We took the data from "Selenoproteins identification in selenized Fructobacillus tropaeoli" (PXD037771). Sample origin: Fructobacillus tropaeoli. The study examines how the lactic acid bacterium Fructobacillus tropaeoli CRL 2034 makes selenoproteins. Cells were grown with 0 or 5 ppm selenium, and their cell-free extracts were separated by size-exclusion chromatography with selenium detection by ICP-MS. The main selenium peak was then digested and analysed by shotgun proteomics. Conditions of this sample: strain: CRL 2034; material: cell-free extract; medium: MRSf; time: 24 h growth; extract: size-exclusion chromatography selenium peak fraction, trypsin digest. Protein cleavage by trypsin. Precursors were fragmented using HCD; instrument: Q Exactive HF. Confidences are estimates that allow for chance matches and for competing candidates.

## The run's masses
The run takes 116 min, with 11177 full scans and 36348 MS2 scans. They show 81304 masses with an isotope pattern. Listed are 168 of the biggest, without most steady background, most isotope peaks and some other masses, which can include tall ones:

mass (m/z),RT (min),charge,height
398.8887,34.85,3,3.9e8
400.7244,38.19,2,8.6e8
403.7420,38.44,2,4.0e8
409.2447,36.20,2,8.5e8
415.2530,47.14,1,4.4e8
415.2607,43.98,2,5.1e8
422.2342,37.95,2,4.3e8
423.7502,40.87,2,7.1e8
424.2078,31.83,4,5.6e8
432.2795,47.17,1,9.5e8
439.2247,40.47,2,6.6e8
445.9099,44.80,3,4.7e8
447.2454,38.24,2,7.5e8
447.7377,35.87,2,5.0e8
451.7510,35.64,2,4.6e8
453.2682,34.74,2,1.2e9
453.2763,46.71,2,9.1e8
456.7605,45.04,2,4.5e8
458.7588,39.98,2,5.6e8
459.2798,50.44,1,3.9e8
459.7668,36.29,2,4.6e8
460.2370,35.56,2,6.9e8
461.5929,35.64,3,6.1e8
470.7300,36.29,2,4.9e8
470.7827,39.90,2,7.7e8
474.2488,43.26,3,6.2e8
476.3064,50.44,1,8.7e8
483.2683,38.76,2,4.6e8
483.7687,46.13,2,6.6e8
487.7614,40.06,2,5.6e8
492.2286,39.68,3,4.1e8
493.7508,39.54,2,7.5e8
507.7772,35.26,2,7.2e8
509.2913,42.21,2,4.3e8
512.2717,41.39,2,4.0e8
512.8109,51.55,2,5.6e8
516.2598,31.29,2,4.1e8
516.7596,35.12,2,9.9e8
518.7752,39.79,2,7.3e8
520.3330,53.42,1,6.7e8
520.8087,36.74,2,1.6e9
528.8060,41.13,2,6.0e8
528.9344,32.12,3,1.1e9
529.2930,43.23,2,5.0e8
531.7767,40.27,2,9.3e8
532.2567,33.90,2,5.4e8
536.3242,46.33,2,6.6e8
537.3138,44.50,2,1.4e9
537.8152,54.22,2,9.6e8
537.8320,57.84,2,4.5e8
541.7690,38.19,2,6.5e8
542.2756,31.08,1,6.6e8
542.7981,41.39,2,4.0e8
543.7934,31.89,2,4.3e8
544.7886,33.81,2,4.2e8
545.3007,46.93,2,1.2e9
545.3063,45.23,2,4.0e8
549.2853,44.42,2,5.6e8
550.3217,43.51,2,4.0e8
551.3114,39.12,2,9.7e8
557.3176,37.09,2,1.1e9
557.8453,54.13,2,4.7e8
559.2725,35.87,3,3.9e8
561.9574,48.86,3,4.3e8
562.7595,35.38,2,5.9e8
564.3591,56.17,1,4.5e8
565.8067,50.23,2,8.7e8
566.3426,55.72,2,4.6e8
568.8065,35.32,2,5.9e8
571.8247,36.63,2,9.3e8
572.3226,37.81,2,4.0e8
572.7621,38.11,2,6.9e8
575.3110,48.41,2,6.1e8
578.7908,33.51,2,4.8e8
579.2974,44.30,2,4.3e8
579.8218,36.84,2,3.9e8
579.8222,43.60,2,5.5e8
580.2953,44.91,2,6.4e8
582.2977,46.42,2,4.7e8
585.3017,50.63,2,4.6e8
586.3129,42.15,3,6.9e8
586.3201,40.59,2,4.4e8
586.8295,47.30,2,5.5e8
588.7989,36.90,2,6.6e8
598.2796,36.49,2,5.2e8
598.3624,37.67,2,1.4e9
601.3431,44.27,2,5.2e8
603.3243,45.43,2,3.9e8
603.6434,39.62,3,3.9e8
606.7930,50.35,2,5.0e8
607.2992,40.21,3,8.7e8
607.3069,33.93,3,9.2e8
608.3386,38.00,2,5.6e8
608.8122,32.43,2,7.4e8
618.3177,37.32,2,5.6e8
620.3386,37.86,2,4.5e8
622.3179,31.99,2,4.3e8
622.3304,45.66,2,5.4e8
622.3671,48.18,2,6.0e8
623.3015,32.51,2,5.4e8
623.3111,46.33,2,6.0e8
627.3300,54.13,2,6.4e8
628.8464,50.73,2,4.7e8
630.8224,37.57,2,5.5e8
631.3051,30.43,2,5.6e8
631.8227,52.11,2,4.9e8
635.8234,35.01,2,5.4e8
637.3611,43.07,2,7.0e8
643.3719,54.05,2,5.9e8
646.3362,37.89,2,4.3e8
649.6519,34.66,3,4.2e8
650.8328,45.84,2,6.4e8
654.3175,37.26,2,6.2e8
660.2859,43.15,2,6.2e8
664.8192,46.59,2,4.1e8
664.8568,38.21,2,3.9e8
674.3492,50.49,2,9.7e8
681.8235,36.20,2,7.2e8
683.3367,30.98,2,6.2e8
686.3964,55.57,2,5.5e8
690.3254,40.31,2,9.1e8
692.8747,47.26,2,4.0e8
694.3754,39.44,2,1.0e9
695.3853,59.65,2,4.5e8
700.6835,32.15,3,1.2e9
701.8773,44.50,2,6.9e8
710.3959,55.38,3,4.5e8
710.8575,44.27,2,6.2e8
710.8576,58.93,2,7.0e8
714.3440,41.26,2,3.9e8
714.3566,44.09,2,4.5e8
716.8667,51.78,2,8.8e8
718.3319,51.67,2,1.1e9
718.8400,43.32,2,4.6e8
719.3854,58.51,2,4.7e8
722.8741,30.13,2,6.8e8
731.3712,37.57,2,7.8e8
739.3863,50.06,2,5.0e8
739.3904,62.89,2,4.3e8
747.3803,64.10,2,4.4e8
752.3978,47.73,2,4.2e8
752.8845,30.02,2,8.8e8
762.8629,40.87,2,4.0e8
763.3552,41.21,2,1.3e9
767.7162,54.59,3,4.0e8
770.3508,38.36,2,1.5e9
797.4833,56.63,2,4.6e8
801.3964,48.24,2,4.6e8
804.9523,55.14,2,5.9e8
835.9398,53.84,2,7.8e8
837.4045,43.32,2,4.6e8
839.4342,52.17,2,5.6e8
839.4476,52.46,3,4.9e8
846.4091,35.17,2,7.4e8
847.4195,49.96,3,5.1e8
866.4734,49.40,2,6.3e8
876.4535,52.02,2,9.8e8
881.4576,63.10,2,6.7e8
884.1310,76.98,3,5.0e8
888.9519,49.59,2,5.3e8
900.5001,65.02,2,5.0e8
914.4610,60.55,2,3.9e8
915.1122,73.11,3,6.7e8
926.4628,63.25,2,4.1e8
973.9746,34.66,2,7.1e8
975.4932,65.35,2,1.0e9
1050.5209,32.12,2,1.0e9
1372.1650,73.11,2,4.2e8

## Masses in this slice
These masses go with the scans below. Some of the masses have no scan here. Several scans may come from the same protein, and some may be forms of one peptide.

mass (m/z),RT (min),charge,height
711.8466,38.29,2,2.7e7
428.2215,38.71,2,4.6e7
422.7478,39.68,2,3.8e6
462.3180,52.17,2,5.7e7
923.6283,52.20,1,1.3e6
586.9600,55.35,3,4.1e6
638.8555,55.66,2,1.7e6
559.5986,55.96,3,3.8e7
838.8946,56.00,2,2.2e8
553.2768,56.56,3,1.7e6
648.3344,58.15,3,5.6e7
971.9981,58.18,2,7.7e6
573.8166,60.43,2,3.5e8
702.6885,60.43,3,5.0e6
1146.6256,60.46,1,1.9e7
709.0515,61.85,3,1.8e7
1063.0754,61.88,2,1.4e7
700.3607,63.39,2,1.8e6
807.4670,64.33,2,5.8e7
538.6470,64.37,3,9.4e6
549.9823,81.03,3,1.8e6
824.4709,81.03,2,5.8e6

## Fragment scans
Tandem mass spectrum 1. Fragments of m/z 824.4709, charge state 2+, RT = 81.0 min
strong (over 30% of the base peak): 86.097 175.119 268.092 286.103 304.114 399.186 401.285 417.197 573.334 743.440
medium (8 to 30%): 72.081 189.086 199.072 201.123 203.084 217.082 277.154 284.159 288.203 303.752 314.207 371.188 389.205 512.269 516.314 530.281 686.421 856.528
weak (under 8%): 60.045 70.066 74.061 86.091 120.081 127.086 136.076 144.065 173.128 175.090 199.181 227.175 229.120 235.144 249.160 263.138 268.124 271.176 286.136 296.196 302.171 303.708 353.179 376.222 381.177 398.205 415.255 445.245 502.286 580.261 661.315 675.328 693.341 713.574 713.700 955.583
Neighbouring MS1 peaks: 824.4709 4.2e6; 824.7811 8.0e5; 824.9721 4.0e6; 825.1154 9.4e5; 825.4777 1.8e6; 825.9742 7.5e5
Best hit: DTSLIYVIGLGDILR - 0.99
Annotation: {"b3-H2O": 286.103, "b4-H2O": 399.186, "imm. L/I": 86.097, "b4": 417.197, "y7": 743.440, "b3": 304.114, "y5": 573.334, "y3": 401.285, "y1": 175.119, "imm. V": 72.081, "b2": 217.082, "b5": 530.281, "y6": 686.421, "internal SL": 201.123, "y8": 856.528, "b2-H2O": 199.072, "a4": 389.205, "y4": 516.314, "internal TSL-H2O": 284.159, "b5-H2O": 512.269, "internal IY": 277.154, "a2": 189.086, "y2": 288.203, "internal SLI": 314.207, "a5": 502.286, "internal SL-CO": 173.128, "imm. Y": 136.076, "internal SLI-H2O": 296.196, "internal LI-CO": 199.181, "imm. T": 74.061, "b6-H2O": 675.328, "internal YV": 263.138, "y9": 955.583, "b6": 693.341, "internal IYV": 376.222, "internal YV-CO": 235.144, "internal TSLI": 415.255, "internal LI": 227.175, "internal TSL": 302.171, "y2-NH3": 271.176, "internal DI": 229.120, "internal IY-CO": 249.160, "imm. S": 60.045}

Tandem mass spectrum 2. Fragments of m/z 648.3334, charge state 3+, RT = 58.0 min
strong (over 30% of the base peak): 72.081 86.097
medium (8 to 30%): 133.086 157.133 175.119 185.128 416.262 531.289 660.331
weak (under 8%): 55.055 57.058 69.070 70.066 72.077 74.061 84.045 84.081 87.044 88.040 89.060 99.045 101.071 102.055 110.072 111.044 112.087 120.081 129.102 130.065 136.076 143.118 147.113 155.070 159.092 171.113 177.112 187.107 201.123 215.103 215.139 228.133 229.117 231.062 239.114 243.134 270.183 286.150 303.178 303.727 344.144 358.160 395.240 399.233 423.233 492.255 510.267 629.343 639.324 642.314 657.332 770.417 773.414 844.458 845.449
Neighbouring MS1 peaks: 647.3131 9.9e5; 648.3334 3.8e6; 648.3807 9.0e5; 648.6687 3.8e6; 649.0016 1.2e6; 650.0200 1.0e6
Best hit: ALTHSFLDDVAIEDLQR - 0.99
Annotation: {"imm. V": 72.081, "imm. L/I": 86.097, "y5": 660.331, "a2": 157.133, "y3": 416.262, "y4": 531.289, "y1": 175.119, "b2": 185.128, "y6": 773.414, "y2": 303.178, "imm. H": 110.072, "internal LT": 215.139, "y2-NH3": 286.150, "imm. F": 120.081, "y7": 844.458, "internal DV-CO": 187.107, "internal VA": 171.113, "internal IE": 243.134, "imm. Q": 101.071, "internal VA-CO": 143.118, "b5": 510.267, "internal TH": 239.114, "b4": 423.233, "imm. E": 102.055, "imm. D": 88.040, "b6": 657.332, "internal DD": 231.062, "internal LD-CO": 201.123, "imm. E-H2O": 84.045, "internal IED": 358.160, "internal LDD": 344.144, "internal DV": 215.103, "b5-H2O": 492.255, "imm. T": 74.061, "y3-NH3": 399.233, "b7": 770.417, "a4": 395.240, "internal LD": 229.117, "b6-H2O": 639.324, "imm. R-NH3": 112.087, "a6": 629.343}

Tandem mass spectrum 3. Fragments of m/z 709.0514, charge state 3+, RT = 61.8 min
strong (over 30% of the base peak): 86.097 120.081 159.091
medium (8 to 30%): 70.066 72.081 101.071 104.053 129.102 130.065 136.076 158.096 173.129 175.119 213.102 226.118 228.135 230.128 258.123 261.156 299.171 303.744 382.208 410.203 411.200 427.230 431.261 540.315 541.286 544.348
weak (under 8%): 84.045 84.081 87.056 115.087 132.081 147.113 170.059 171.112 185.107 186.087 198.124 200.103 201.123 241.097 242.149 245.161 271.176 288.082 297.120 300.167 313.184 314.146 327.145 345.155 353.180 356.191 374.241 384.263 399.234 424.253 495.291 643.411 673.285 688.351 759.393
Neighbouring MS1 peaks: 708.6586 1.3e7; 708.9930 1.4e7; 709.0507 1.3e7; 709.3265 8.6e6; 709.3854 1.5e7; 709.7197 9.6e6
Best hit: GGLQAIPQGQFDAAQVLGLNK - 0.99
Annotation: {"imm. L/I": 86.097, "imm. F": 120.081, "imm. P": 70.066, "internal PQ": 226.118, "b5": 427.230, "y4": 431.261, "b5-NH3": 410.203, "y2": 261.156, "imm. V": 72.081, "imm. Q": 101.071, "internal PQGQ": 411.200, "internal GLQ": 299.171, "b3": 228.135, "y1-H2O": 129.102, "b6": 540.315, "y5": 544.348, "y6": 643.411, "imm. Q-NH3": 84.045, "internal QA": 200.103, "b4": 356.191, "a2": 87.056, "internal PQ-CO": 198.124, "y1": 147.113, "internal LQ": 242.149, "a5": 399.234, "internal GL": 171.112, "internal QG": 186.087, "y3": 374.241, "imm. K-NH3": 84.081, "internal QGQ": 314.146}

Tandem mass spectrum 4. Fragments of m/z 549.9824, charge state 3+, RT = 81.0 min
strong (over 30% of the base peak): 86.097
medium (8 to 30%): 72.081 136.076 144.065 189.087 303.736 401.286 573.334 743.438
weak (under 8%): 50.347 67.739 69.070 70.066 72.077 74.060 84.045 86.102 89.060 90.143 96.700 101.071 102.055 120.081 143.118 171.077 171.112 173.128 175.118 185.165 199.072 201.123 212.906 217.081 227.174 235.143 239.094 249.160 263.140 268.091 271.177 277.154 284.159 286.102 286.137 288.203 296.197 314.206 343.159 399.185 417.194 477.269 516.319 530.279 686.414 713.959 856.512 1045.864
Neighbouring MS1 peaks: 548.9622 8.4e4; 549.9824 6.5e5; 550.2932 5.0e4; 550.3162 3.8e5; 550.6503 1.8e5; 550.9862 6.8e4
The same neutral mass as scan 1, in a different charge state and at about the same time. Shared peaks include scan 1's y1, y2, y3, y4, y5, y6, y7 and y8.
Best hit: DTSLIYVIGLGDILR - 0.99
Annotation: {"imm. L/I": 86.097, "imm. V": 72.081, "y5": 573.334, "y7": 743.438, "y3": 401.286, "imm. Y": 136.076, "a2": 189.087, "internal IG-CO": 143.118, "y1": 175.118, "b4": 417.194, "b4-H2O": 399.185, "b3-H2O": 286.102, "b2": 217.081, "internal SL": 201.123, "b5": 530.279, "internal IG": 171.112, "internal SLI": 314.206, "imm. T": 74.060, "internal IY": 277.154, "y6": 686.414, "y2": 288.203, "internal LI": 227.174, "internal YV-CO": 235.143, "b2-H2O": 199.072, "y4": 516.319, "internal YV": 263.140, "internal LGD": 286.137, "y2-NH3": 271.177, "internal IY-CO": 249.160, "internal SLI-H2O": 296.197, "internal SLIY": 477.269, "y8": 856.512, "internal SL-CO": 173.128, "internal GLGD": 343.159}

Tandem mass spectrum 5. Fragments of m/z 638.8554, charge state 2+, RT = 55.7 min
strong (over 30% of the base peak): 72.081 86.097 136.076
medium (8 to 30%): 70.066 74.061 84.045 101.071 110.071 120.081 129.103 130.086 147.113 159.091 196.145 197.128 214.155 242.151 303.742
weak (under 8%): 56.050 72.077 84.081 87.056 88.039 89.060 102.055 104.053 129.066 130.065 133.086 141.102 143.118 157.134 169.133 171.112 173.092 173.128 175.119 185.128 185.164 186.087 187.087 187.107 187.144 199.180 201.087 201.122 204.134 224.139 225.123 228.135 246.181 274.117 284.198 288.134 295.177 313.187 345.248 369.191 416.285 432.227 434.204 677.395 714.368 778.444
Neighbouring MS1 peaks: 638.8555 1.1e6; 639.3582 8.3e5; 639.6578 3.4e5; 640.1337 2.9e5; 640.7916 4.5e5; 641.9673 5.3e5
Best hit: QIAWTGGFAVVK - 0.99
Annotation: {"imm. L/I": 86.097, "imm. V": 72.081, "a2": 214.155, "imm. W": 159.091, "imm. F": 120.081, "a1": 101.071, "y1": 147.113, "y1-H2O": 129.103, "imm. Q-NH3": 84.045, "b2": 242.151, "y1-NH3": 130.086, "imm. T": 74.061, "imm. K-NH3": 84.081, "y2": 246.181, "b2-H2O": 224.139, "b3-H2O": 295.177, "b2-NH3": 225.123, "internal AV": 171.112, "internal AV-CO": 143.118, "y7": 677.395, "internal IA-CO": 157.134, "y8": 778.444, "b3": 313.187, "b7": 714.368, "y3": 345.248, "internal IA": 185.128, "y4": 416.285, "internal WT": 288.134}

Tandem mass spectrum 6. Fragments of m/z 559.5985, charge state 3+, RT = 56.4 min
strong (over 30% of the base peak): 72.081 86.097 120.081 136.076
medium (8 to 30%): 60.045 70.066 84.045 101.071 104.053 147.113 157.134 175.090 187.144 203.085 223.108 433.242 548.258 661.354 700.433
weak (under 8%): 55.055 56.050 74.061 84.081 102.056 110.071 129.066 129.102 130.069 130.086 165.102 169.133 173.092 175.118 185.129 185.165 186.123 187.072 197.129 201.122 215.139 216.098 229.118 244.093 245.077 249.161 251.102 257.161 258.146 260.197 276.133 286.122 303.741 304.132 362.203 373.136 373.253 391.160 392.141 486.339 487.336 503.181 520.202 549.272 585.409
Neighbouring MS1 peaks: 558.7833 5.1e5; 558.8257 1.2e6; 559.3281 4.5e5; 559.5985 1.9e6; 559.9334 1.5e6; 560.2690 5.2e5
Best hit: FQDEFVSYLDASQK - 0.99
Annotation: {"imm. L/I": 86.097, "imm. V": 72.081, "imm. Y": 136.076, "imm. F": 120.081, "internal SY-CO": 223.108, "imm. Q": 101.071, "imm. S": 60.045, "y5": 548.258, "imm. E-H2O": 84.045, "y4": 433.242, "y1": 147.113, "y6": 661.354, "y1-H2O": 129.102, "y1^2": 74.061, "y3": 362.203, "b2": 276.133, "internal DE": 245.077, "b3": 391.160, "internal SY": 251.102, "b4": 520.202, "y2-NH3": 258.146, "imm. K-NH3": 84.081, "y2-H2O": 257.161, "internal DA": 187.072, "y1-NH3": 130.086, "internal LD": 229.118, "internal SQ": 216.098, "imm. E": 102.056, "internal LD-CO": 201.122, "internal QD": 244.093, "y3-NH3^2": 173.092, "internal QDE": 373.136, "b4-NH3": 503.181}

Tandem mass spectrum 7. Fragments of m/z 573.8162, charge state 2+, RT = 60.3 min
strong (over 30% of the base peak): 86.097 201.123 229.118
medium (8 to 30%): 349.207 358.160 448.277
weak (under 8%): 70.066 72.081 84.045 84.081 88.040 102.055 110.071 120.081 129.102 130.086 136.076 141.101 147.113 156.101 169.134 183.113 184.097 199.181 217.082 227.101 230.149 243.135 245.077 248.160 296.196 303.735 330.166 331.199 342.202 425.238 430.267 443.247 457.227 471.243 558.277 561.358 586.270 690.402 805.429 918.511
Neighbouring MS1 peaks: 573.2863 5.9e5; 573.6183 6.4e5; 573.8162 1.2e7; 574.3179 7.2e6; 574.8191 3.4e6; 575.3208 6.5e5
Best hit: DLLDEIVTTK - 0.99
Annotation: {"a2": 201.123, "imm. L/I": 86.097, "b2": 229.118, "y3": 349.207, "internal LDE": 358.160, "y4": 448.277, "y1": 147.113, "y2": 248.160, "y7": 805.429, "y1-H2O": 129.102, "y5": 561.358, "internal DE": 245.077, "imm. V": 72.081, "b4": 457.227, "y6": 690.402, "a1": 88.040, "internal LLDE": 471.243, "b3": 342.202, "y8": 918.511, "y1-NH3": 130.086, "internal DE-CO": 217.082, "a5": 558.277, "internal EIVT": 443.247, "imm. E-H2O": 84.045, "internal EI": 243.135, "imm. K-NH3": 84.081, "y2-H2O": 230.149, "b5": 586.270, "imm. E": 102.055, "y3-H2O": 331.199, "y4-H2O": 430.267}

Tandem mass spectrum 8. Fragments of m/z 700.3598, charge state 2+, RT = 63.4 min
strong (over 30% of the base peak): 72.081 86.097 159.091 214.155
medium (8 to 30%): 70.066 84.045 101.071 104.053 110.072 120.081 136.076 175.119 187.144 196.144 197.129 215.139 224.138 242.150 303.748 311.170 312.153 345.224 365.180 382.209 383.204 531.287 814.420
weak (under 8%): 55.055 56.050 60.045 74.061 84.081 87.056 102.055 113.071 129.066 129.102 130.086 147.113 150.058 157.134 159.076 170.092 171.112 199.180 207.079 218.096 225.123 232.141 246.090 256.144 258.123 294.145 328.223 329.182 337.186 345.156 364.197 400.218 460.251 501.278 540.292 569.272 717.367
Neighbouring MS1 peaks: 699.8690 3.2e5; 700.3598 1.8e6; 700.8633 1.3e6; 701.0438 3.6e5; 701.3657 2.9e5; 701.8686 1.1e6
Best hit: QLSAWPWADIGR - 0.99
Annotation: {"imm. L/I": 86.097, "imm. W": 159.091, "a2": 214.155, "y3": 345.224, "imm. P": 70.066, "y7": 814.420, "a1": 101.071, "b2": 242.150, "b4-H2O": 382.209, "imm. Q-NH3": 84.045, "b2-H2O": 224.138, "y1": 175.119, "b3-NH3": 312.153, "b3-H2O": 311.170, "y5": 531.287, "y2": 232.141, "internal SA": 159.076, "imm. S": 60.045, "b3": 329.182, "y4": 460.251, "b5-NH3": 569.272, "internal SAW": 345.156, "b4": 400.218, "internal IG": 171.112, "y6": 717.367, "b2-NH3": 225.123, "internal AW": 258.123}

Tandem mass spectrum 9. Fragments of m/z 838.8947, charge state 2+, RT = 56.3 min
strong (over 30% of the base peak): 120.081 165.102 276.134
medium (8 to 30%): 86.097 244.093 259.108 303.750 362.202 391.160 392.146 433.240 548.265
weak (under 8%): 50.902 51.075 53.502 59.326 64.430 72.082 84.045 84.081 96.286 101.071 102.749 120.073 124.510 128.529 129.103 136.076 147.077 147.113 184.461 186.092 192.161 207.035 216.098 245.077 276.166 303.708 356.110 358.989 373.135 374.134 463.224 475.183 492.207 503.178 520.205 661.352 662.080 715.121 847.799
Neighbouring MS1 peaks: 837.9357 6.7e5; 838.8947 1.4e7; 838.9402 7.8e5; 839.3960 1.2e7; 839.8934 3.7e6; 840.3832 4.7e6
Same neutral mass as scan 6, in a different charge state and at about the same time. Shared peaks include that scan's b2, b3, b4, y1, y3, y4, y5 and y6.
Best hit: FQDEFVSYLDASQK - 0.99
Annotation: {"imm. F": 120.081, "b2": 276.134, "b3": 391.160, "b2-NH3": 259.108, "y4": 433.240, "internal DEF": 392.146, "imm. L/I": 86.097, "y3": 362.202, "y5": 548.265, "internal QD": 244.093, "imm. Q": 101.071, "imm. V": 72.082, "b3-NH3": 374.134, "internal DE": 245.077, "internal QDE": 373.135, "b4-NH3": 503.178, "y1": 147.113, "y1-H2O": 129.103, "y6": 661.352, "a4": 492.207, "internal SQ": 216.098, "b4": 520.205, "imm. Y": 136.076, "imm. E-H2O": 84.045, "imm. K-NH3": 84.081}

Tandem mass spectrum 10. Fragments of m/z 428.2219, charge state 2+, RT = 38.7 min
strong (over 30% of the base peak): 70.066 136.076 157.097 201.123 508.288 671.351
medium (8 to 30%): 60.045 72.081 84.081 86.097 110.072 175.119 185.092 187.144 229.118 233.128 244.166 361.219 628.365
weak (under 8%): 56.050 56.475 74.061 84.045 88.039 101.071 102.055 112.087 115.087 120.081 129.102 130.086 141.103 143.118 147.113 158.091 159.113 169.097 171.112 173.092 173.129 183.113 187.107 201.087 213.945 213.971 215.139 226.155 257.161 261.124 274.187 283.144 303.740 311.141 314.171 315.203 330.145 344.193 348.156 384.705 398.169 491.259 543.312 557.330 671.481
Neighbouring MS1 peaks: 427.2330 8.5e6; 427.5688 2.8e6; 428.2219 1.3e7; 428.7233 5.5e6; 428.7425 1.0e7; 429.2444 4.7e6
Best hit: SPYFSVR - 0.99
Annotation: {"imm. P": 70.066, "a2": 157.097, "imm. Y": 136.076, "y4": 508.288, "y5": 671.351, "internal PY-CO": 233.128, "b2": 185.092, "y3": 361.219, "y1": 175.119, "imm. V": 72.081, "a1": 60.045, "internal PY": 261.124, "imm. F": 120.081, "internal YF-CO": 283.144, "y3-NH3": 344.193, "y2-NH3": 257.161, "internal SV": 187.107, "y6^2": 384.705, "y2": 274.187, "internal SV-H2O": 169.097, "b3": 348.156, "internal SV-CO": 159.113, "y1-NH3": 158.091, "b3-H2O": 330.145, "internal YF": 311.141, "imm. R-NH3": 112.087, "y4-NH3": 491.259, "internal YFS": 398.169}

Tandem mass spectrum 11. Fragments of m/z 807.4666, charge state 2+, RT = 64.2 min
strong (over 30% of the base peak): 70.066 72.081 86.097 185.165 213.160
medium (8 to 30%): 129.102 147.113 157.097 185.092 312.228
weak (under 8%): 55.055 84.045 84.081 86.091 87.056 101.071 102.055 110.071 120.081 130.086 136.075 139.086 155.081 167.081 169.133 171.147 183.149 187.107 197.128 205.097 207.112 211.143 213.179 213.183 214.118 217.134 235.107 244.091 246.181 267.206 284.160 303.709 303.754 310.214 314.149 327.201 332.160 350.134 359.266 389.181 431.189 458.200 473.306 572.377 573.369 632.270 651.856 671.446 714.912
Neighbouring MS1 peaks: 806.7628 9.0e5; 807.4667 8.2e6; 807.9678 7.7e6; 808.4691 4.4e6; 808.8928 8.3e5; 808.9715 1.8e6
Best hit: IVVPSFGNEVVNLVK - 0.99
Annotation: {"b2": 213.160, "imm. P": 70.066, "a2": 185.165, "imm. V": 72.081, "imm. L/I": 86.097, "internal PS": 185.092, "y1": 147.113, "internal PS-CO": 157.097, "b3": 312.228, "y1-H2O": 129.102, "imm. F": 120.081, "y4": 473.306, "y2": 246.181, "internal PSF-H2O": 314.149, "y5": 572.377, "y12^2": 651.856, "internal PS-H2O": 167.081, "y1-NH3": 130.086, "internal SF": 235.107, "imm. E-H2O": 84.045, "internal VP-CO": 169.133, "imm. K-NH3": 84.081, "internal PSF": 332.160, "y6": 671.446, "internal SF-CO": 207.112, "imm. E": 102.055, "internal VN": 214.118, "y3": 359.266, "internal VP": 197.128, "internal PSFGNE": 632.270, "internal VNL": 327.201, "imm. N": 87.056, "internal FG": 205.097, "internal PSFG": 389.181, "internal NE": 244.091, "internal VPS": 284.160}

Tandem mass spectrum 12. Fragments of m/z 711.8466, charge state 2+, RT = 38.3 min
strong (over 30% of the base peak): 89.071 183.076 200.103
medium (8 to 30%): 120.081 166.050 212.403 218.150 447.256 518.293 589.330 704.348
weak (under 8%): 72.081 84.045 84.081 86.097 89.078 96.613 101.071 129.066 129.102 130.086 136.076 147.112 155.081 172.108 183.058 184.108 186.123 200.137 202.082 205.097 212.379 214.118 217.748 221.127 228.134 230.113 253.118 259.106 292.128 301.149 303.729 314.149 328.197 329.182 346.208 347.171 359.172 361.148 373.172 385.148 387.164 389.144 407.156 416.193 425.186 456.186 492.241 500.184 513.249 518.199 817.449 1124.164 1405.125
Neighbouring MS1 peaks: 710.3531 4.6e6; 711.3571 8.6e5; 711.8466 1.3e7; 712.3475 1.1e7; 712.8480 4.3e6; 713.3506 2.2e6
Best hit: AQFGSDLDAATQAK - 0.99
Annotation: {"b2": 200.103, "b2-NH3": 183.076, "imm. F": 120.081, "y4": 447.256, "y6": 589.330, "y2": 218.150, "y5": 518.293, "imm. L/I": 86.097, "internal FG": 205.097, "imm. Q": 101.071, "a2": 172.108, "y3": 346.208, "internal FGSD": 407.156, "y1": 147.112, "b3": 347.171, "internal ATQ": 301.149, "y1-H2O": 129.102, "imm. Q-NH3": 84.045, "y2-H2O": 200.137, "y3-NH3": 329.182, "imm. K-NH3": 84.081, "internal GSDL": 373.172, "y1-NH3": 130.086, "y3-H2O": 328.197, "b4-NH3": 387.164, "internal FGS": 292.128, "internal TQ": 230.113}

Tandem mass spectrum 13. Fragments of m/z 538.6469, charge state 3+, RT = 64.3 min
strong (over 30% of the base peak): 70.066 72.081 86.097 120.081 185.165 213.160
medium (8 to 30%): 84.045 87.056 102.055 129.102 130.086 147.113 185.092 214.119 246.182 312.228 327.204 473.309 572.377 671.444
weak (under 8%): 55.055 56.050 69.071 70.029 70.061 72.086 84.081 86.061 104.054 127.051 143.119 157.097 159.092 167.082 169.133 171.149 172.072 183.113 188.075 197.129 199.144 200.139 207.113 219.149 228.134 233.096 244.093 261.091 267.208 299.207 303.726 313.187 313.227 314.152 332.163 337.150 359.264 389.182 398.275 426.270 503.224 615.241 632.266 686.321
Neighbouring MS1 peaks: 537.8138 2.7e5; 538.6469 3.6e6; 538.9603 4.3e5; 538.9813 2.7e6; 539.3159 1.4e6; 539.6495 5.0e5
The same neutral mass as scan 11, in a different charge state and at about the same time. Shared peaks include that scan's b2, b3, y1, y2, y3, y4, y5 and y6.
Best hit: IVVPSFGNEVVNLVK - 0.99
Annotation: {"imm. V": 72.081, "imm. L/I": 86.097, "b2": 213.160, "a2": 185.165, "imm. P": 70.066, "imm. F": 120.081, "y5": 572.377, "y1": 147.113, "imm. E": 102.055, "internal VNL": 327.204, "imm. N": 87.056, "y4": 473.309, "y2": 246.182, "internal VN": 214.119, "b3": 312.228, "internal PS": 185.092, "imm. E-H2O": 84.045, "y1-NH3": 130.086, "y6": 671.444, "y1-H2O": 129.102, "internal VVN": 313.187, "internal VVNL": 426.270, "imm. K-NH3": 84.081, "internal PS-CO": 157.097, "internal NL": 228.134, "internal PS-H2O": 167.082, "internal VV-CO": 171.149, "internal PSFGNE": 632.266, "y3": 359.264, "internal GN": 172.072, "internal PSF-H2O": 314.152, "internal PSFG": 389.182, "internal VP-CO": 169.133, "internal VP": 197.129, "internal PSFGN": 503.224, "internal NL-CO": 200.139, "internal PSF": 332.163, "internal NE": 244.093, "internal VV": 199.144}

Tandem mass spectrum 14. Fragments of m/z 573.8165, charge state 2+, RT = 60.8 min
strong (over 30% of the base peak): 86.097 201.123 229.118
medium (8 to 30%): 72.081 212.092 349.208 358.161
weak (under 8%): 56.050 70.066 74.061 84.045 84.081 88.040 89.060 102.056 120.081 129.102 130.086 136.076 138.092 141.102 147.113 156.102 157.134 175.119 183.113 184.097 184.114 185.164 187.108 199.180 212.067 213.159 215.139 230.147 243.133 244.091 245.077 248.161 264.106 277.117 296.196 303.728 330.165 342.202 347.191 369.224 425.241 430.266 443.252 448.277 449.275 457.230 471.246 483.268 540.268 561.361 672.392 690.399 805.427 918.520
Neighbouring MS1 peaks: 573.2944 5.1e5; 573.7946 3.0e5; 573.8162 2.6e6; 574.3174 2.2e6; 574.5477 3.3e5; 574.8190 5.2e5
The same precursor as scan 7 and at about the same time. Shared peaks include that scan's y1, y2, y3, y4, y5, y6, y7 and y8.
Best hit: DLLDEIVTTK - 0.99
Annotation: {"a2": 201.123, "imm. L/I": 86.097, "b2": 229.118, "y3": 349.208, "internal LDE": 358.161, "imm. V": 72.081, "y4": 448.277, "y1": 147.113, "y2": 248.161, "y7": 805.427, "y1-H2O": 129.102, "y6": 690.399, "a1": 88.040, "y5": 561.361, "internal DE": 245.077, "imm. K-NH3": 84.081, "internal LLDE": 471.246, "b4": 457.230, "b3": 342.202, "imm. E-H2O": 84.045, "y1-NH3": 130.086, "imm. E": 102.056, "internal EI": 243.133, "internal IV": 213.159, "internal EIVT": 443.252, "y2-H2O": 230.147, "imm. T": 74.061, "y6-H2O": 672.392, "internal EI-CO": 215.139, "y8": 918.520, "internal IV-CO": 185.164, "y4-H2O": 430.266}

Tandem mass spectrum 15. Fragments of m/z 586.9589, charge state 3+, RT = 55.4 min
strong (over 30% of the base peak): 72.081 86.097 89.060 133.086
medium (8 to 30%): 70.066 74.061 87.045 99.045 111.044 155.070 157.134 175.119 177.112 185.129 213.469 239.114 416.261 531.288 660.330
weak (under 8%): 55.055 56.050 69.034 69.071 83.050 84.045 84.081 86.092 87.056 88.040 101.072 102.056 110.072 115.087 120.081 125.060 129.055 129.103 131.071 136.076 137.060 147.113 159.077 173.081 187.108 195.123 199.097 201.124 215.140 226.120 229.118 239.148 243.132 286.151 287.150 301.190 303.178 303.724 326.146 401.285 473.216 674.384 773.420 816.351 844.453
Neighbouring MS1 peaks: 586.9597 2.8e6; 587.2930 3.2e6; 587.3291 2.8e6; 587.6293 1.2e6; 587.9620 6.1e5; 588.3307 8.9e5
Compared with scan 2, the neutral mass is about 184.12 Da lighter. Shared peaks include that scan's y1, y2, y3, y4, y5, y6 and y7. Shifted by that mass: scan 2's b4 to 239.114 (b2 here), b5 to 326.146 (b3 here), b6 to 473.216 (b4 here).
Best hit: THSFLDDVAIEDLQR - 0.99
Annotation: {"imm. L/I": 86.097, "imm. V": 72.081, "y5": 660.330, "internal AI-CO": 157.134, "y3": 416.261, "y1": 175.119, "y4": 531.288, "b2": 239.114, "internal AI": 185.129, "a1": 74.061, "y6": 773.420, "imm. F": 120.081, "imm. E-H2O": 84.045, "b7": 816.351, "imm. H": 110.072, "internal IE-CO": 215.140, "imm. E": 102.056, "imm. Q": 101.072, "internal IE": 243.132, "imm. D": 88.040, "b3": 326.146, "y2": 303.178, "y2-NH3": 286.151, "b4": 473.216, "y7": 844.453, "internal LD-CO": 201.124, "internal LD": 229.118}

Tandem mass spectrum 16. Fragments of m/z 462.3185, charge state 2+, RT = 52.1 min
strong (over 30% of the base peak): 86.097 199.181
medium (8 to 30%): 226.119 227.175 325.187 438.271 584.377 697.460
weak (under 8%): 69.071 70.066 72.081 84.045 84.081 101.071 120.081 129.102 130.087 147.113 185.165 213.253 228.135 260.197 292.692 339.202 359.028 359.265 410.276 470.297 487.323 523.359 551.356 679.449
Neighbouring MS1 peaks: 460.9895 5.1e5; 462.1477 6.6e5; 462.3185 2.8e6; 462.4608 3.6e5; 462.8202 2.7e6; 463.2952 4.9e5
Best hit: IILPQVIK - 0.99
Annotation: {"imm. L/I": 86.097, "a2": 199.181, "b2": 227.175, "y5": 584.377, "internal PQV": 325.187, "internal LPQV": 438.271, "internal PQ": 226.119, "y6": 697.460, "imm. V": 72.081, "imm. P": 70.066, "y3": 359.265, "y1": 147.113, "imm. Q": 101.071, "internal LPQ": 339.202, "y1-H2O": 129.102, "y2": 260.197, "imm. K-NH3": 84.081, "y5^2": 292.692, "y4": 487.323, "y1-NH3": 130.087, "y4-NH3": 470.297, "imm. Q-NH3": 84.045, "internal QV": 228.135}

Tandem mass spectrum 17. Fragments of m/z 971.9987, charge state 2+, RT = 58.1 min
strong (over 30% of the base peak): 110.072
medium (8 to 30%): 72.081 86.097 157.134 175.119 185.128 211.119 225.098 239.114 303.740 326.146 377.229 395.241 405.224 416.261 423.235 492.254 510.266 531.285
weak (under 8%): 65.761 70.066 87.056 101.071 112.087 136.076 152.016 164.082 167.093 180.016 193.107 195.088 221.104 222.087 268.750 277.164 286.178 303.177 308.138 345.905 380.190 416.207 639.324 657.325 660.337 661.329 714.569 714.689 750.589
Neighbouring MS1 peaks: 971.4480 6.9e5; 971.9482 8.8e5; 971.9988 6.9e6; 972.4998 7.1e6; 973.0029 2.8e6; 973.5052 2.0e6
Same neutral mass as scan 2, in a different charge state and at about the same time. Recurring here: that scan's b4, b5, b6, y1, y2, y3, y4 and y5.
Best hit: ALTHSFLDDVAIEDLQR - 0.99
Annotation: {"imm. H": 110.072, "imm. L/I": 86.097, "y3": 416.261, "internal TH": 239.114, "a4": 395.241, "b4": 423.235, "b5": 510.266, "internal HS": 225.098, "y1": 175.119, "b2": 185.128, "a2": 157.134, "internal TH-CO": 211.119, "b5-H2O": 492.254, "imm. V": 72.081, "internal THS": 326.146, "b4-H2O": 405.224, "y4": 531.285, "b6-H2O": 639.324, "b3": 286.178, "b6": 657.325, "y5": 660.337, "internal TH-H2O": 221.104, "y2": 303.177, "imm. Q": 101.071, "imm. R-NH3": 112.087}

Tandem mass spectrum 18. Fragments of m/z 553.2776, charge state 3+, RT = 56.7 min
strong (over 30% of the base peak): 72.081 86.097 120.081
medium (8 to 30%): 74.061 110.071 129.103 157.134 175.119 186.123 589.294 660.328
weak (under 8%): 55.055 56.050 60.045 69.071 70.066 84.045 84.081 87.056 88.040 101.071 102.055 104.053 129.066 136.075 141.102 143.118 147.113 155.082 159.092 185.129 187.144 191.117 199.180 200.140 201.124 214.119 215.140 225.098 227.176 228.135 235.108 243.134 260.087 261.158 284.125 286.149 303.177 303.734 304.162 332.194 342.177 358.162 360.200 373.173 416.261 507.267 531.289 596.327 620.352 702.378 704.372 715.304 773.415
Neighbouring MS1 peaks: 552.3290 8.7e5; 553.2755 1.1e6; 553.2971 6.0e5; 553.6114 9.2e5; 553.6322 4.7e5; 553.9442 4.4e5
Compared with scan 15, the neutral mass is about 101.04 Da lighter. The peaks in common include scan 15's y1, y2, y3, y4, y5 and y6. Shifted by that mass: scan 15's b3 to 225.098 (b2 here), b7 to 715.304 (b6 here).
Best hit: HSFLDDVAIEDLQR - 0.99
Annotation: {"imm. L/I": 86.097, "imm. V": 72.081, "imm. F": 120.081, "y1": 175.119, "imm. H": 110.071, "y5": 660.328, "internal AI-CO": 157.134, "y3": 416.261, "imm. E": 102.055, "imm. E-H2O": 84.045, "y4": 531.289, "imm. Q": 101.071, "imm. D": 88.040, "y2": 303.177, "b6": 715.304, "internal AI": 185.129, "b2": 225.098, "internal IE-CO": 215.140, "y6": 773.415, "imm. S": 60.045, "internal SF": 235.108, "internal FL": 261.158, "internal IED": 358.162, "internal IE": 243.134, "y2-NH3": 286.149}

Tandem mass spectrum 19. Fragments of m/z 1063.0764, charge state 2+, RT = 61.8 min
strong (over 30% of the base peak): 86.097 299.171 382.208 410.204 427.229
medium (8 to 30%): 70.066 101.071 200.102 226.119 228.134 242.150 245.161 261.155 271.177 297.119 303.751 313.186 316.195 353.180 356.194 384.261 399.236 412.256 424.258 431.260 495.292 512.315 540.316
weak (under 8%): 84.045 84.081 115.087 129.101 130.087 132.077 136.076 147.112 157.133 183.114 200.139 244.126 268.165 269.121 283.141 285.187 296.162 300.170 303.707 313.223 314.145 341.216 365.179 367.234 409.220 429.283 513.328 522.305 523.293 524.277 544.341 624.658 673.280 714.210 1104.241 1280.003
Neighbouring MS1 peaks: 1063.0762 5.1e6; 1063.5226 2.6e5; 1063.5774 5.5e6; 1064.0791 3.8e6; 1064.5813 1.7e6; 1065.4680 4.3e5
Same neutral mass as scan 3, at another charge and at about the same time. Recurring here: that scan's b3, b4, b5, b6, y1, y2, y4 and y5.
Best hit: GGLQAIPQGQFDAAQVLGLNK - 0.90
Annotation: {"b5": 427.229, "b5-NH3": 410.204, "imm. L/I": 86.097, "internal GLQ": 299.171, "b3": 228.134, "b6": 540.316, "a6": 512.315, "internal LQ": 242.150, "a5": 399.236, "y4": 431.260, "b4": 356.194, "internal AQVL": 412.256, "internal PQ": 226.119, "imm. P": 70.066, "imm. Q": 101.071, "internal LQA": 313.186, "y2": 261.155, "internal QA": 200.102, "y5": 544.341, "internal QGQ": 314.145, "y1": 147.112, "b6-NH3": 523.293, "y1-H2O": 129.101, "internal QVL": 341.216, "b5-H2O": 409.220, "imm. Q-NH3": 84.045, "b6-H2O": 522.305, "imm. K-NH3": 84.081, "y2-NH3": 244.126, "a3": 200.139, "y1-NH3": 130.087, "internal PQG": 283.141}

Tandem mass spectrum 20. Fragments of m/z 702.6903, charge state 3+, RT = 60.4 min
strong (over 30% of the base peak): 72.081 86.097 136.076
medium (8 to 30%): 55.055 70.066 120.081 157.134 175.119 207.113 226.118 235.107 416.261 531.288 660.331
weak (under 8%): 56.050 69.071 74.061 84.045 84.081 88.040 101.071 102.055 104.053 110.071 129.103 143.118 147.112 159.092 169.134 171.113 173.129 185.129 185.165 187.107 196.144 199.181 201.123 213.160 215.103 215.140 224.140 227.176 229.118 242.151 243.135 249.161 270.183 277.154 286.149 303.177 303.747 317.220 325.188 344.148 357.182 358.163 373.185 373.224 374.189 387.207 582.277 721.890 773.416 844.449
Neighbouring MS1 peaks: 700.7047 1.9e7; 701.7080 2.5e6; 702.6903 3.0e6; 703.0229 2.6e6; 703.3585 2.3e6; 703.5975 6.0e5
Relative to scan 17, this peptide measures about 163.07 Da heavier. Shared peaks include that scan's y1, y2, y3, y4 and y5.
Best hit: YALTHSFLDDVAIEDLQR - 0.99
Annotation: {"imm. V": 72.081, "imm. L/I": 86.097, "imm. Y": 136.076, "y5": 660.331, "imm. F": 120.081, "y3": 416.261, "a2": 207.113, "internal AL-CO": 157.134, "y1": 175.119, "y4": 531.288, "b2": 235.107, "imm. Q": 101.071, "imm. H": 110.071, "internal AL": 185.129, "y6": 773.416, "imm. E-H2O": 84.045, "internal DV-CO": 187.107, "imm. E": 102.055, "y2": 303.177, "internal LD-CO": 201.123, "internal LT": 215.140, "y7": 844.449, "imm. T": 74.061, "internal LD": 229.118, "internal IE": 243.135, "y2-NH3": 286.149, "internal IED": 358.163, "b10^2": 582.277, "internal LQ": 242.151, "internal DV": 215.103, "internal VA": 171.113, "y6^2": 387.207, "internal VA-CO": 143.118, "imm. D": 88.040}

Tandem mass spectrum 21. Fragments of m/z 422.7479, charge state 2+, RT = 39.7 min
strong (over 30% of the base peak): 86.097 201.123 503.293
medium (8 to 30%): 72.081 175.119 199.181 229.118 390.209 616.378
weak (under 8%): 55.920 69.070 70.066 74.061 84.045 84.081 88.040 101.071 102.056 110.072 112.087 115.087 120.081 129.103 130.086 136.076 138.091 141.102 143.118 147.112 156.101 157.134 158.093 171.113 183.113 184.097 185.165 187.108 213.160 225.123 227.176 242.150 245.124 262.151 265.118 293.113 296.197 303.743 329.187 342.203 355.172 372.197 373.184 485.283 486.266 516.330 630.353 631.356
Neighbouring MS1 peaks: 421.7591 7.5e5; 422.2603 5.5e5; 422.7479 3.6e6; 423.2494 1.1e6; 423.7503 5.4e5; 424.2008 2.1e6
Best hit: DLILQSR - 0.80; alternatively anything else - 0.20
Annotation: {"imm. L/I": 86.097, "a2": 201.123, "y4": 503.293, "y5": 616.378, "b2": 229.118, "y3": 390.209, "y1": 175.119, "internal LI-CO": 199.181, "y2": 262.151, "internal LQ": 242.150, "a1": 88.040, "y3-NH3": 373.184, "imm. Q": 101.071, "imm. Q-NH3": 84.045, "y2-NH3": 245.124, "internal LI": 227.176, "y4-NH3": 486.266, "b3": 342.203, "y1-NH3": 158.093, "y3-H2O": 372.197, "imm. R-NH3": 112.087, "y4-H2O": 485.283}

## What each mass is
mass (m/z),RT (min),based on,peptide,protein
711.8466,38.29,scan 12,AQFGSDLDAATQAK,atpA
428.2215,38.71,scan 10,SPYFSVR,Glutamine ABC transporter permease (A0A3F3GXG1)
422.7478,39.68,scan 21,DLILQSR (uncertain),"M16 family (PqqL) (A0A3F3H1C4), if the peptide is right"
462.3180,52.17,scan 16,IILPQVIK,Glutamine ABC transporter permease (A0A3F3GXG1)
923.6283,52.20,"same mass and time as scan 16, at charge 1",IILPQVIK,Glutamine ABC transporter permease (A0A3F3GXG1)
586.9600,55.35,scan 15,THSFLDDVAIEDLQR,atpA
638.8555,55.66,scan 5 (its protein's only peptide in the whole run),QIAWTGGFAVVK,Dinucleotide-binding protein (A0A3F3HAL6) (rests on one peptide)
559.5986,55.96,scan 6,FQDEFVSYLDASQK,atpA
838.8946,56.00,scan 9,FQDEFVSYLDASQK,atpA
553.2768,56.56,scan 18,HSFLDDVAIEDLQR,atpA
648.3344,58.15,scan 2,ALTHSFLDDVAIEDLQR,atpA
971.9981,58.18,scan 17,ALTHSFLDDVAIEDLQR,atpA
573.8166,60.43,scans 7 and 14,DLLDEIVTTK,atpA
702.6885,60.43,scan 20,YALTHSFLDDVAIEDLQR,atpA
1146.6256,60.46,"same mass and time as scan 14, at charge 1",DLLDEIVTTK,atpA
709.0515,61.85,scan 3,GGLQAIPQGQFDAAQVLGLNK,Glutamine ABC transporter permease (A0A3F3GXG1)
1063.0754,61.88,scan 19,GGLQAIPQGQFDAAQVLGLNK,Glutamine ABC transporter permease (A0A3F3GXG1)
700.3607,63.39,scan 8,QLSAWPWADIGR,M16 family (PqqL) (A0A3F3H1C4)
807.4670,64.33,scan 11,IVVPSFGNEVVNLVK,Glutamine ABC transporter permease (A0A3F3GXG1)
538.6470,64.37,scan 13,IVVPSFGNEVVNLVK,Glutamine ABC transporter permease (A0A3F3GXG1)
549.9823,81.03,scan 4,DTSLIYVIGLGDILR,Glutamine ABC transporter permease (A0A3F3GXG1)
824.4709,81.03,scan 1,DTSLIYVIGLGDILR,Glutamine ABC transporter permease (A0A3F3GXG1)

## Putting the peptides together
- Scans 1, 3, 4, 10, 11, 13, 16 and 19: 5 peptides of Glutamine ABC transporter permease (FTRO_0013720, A0A3F3GXG1). These scans cover residues 42-48, 105-125 and 132-169 of its 213 residues.
- Scans 2, 6, 7, 9, 12, 14, 15, 17, 18 and 20: 7 peptides of ATP synthase subunit alpha (atpA, A0A3F3HG85). These scans cover residues 396-409 and 438-479 of its 504 residues.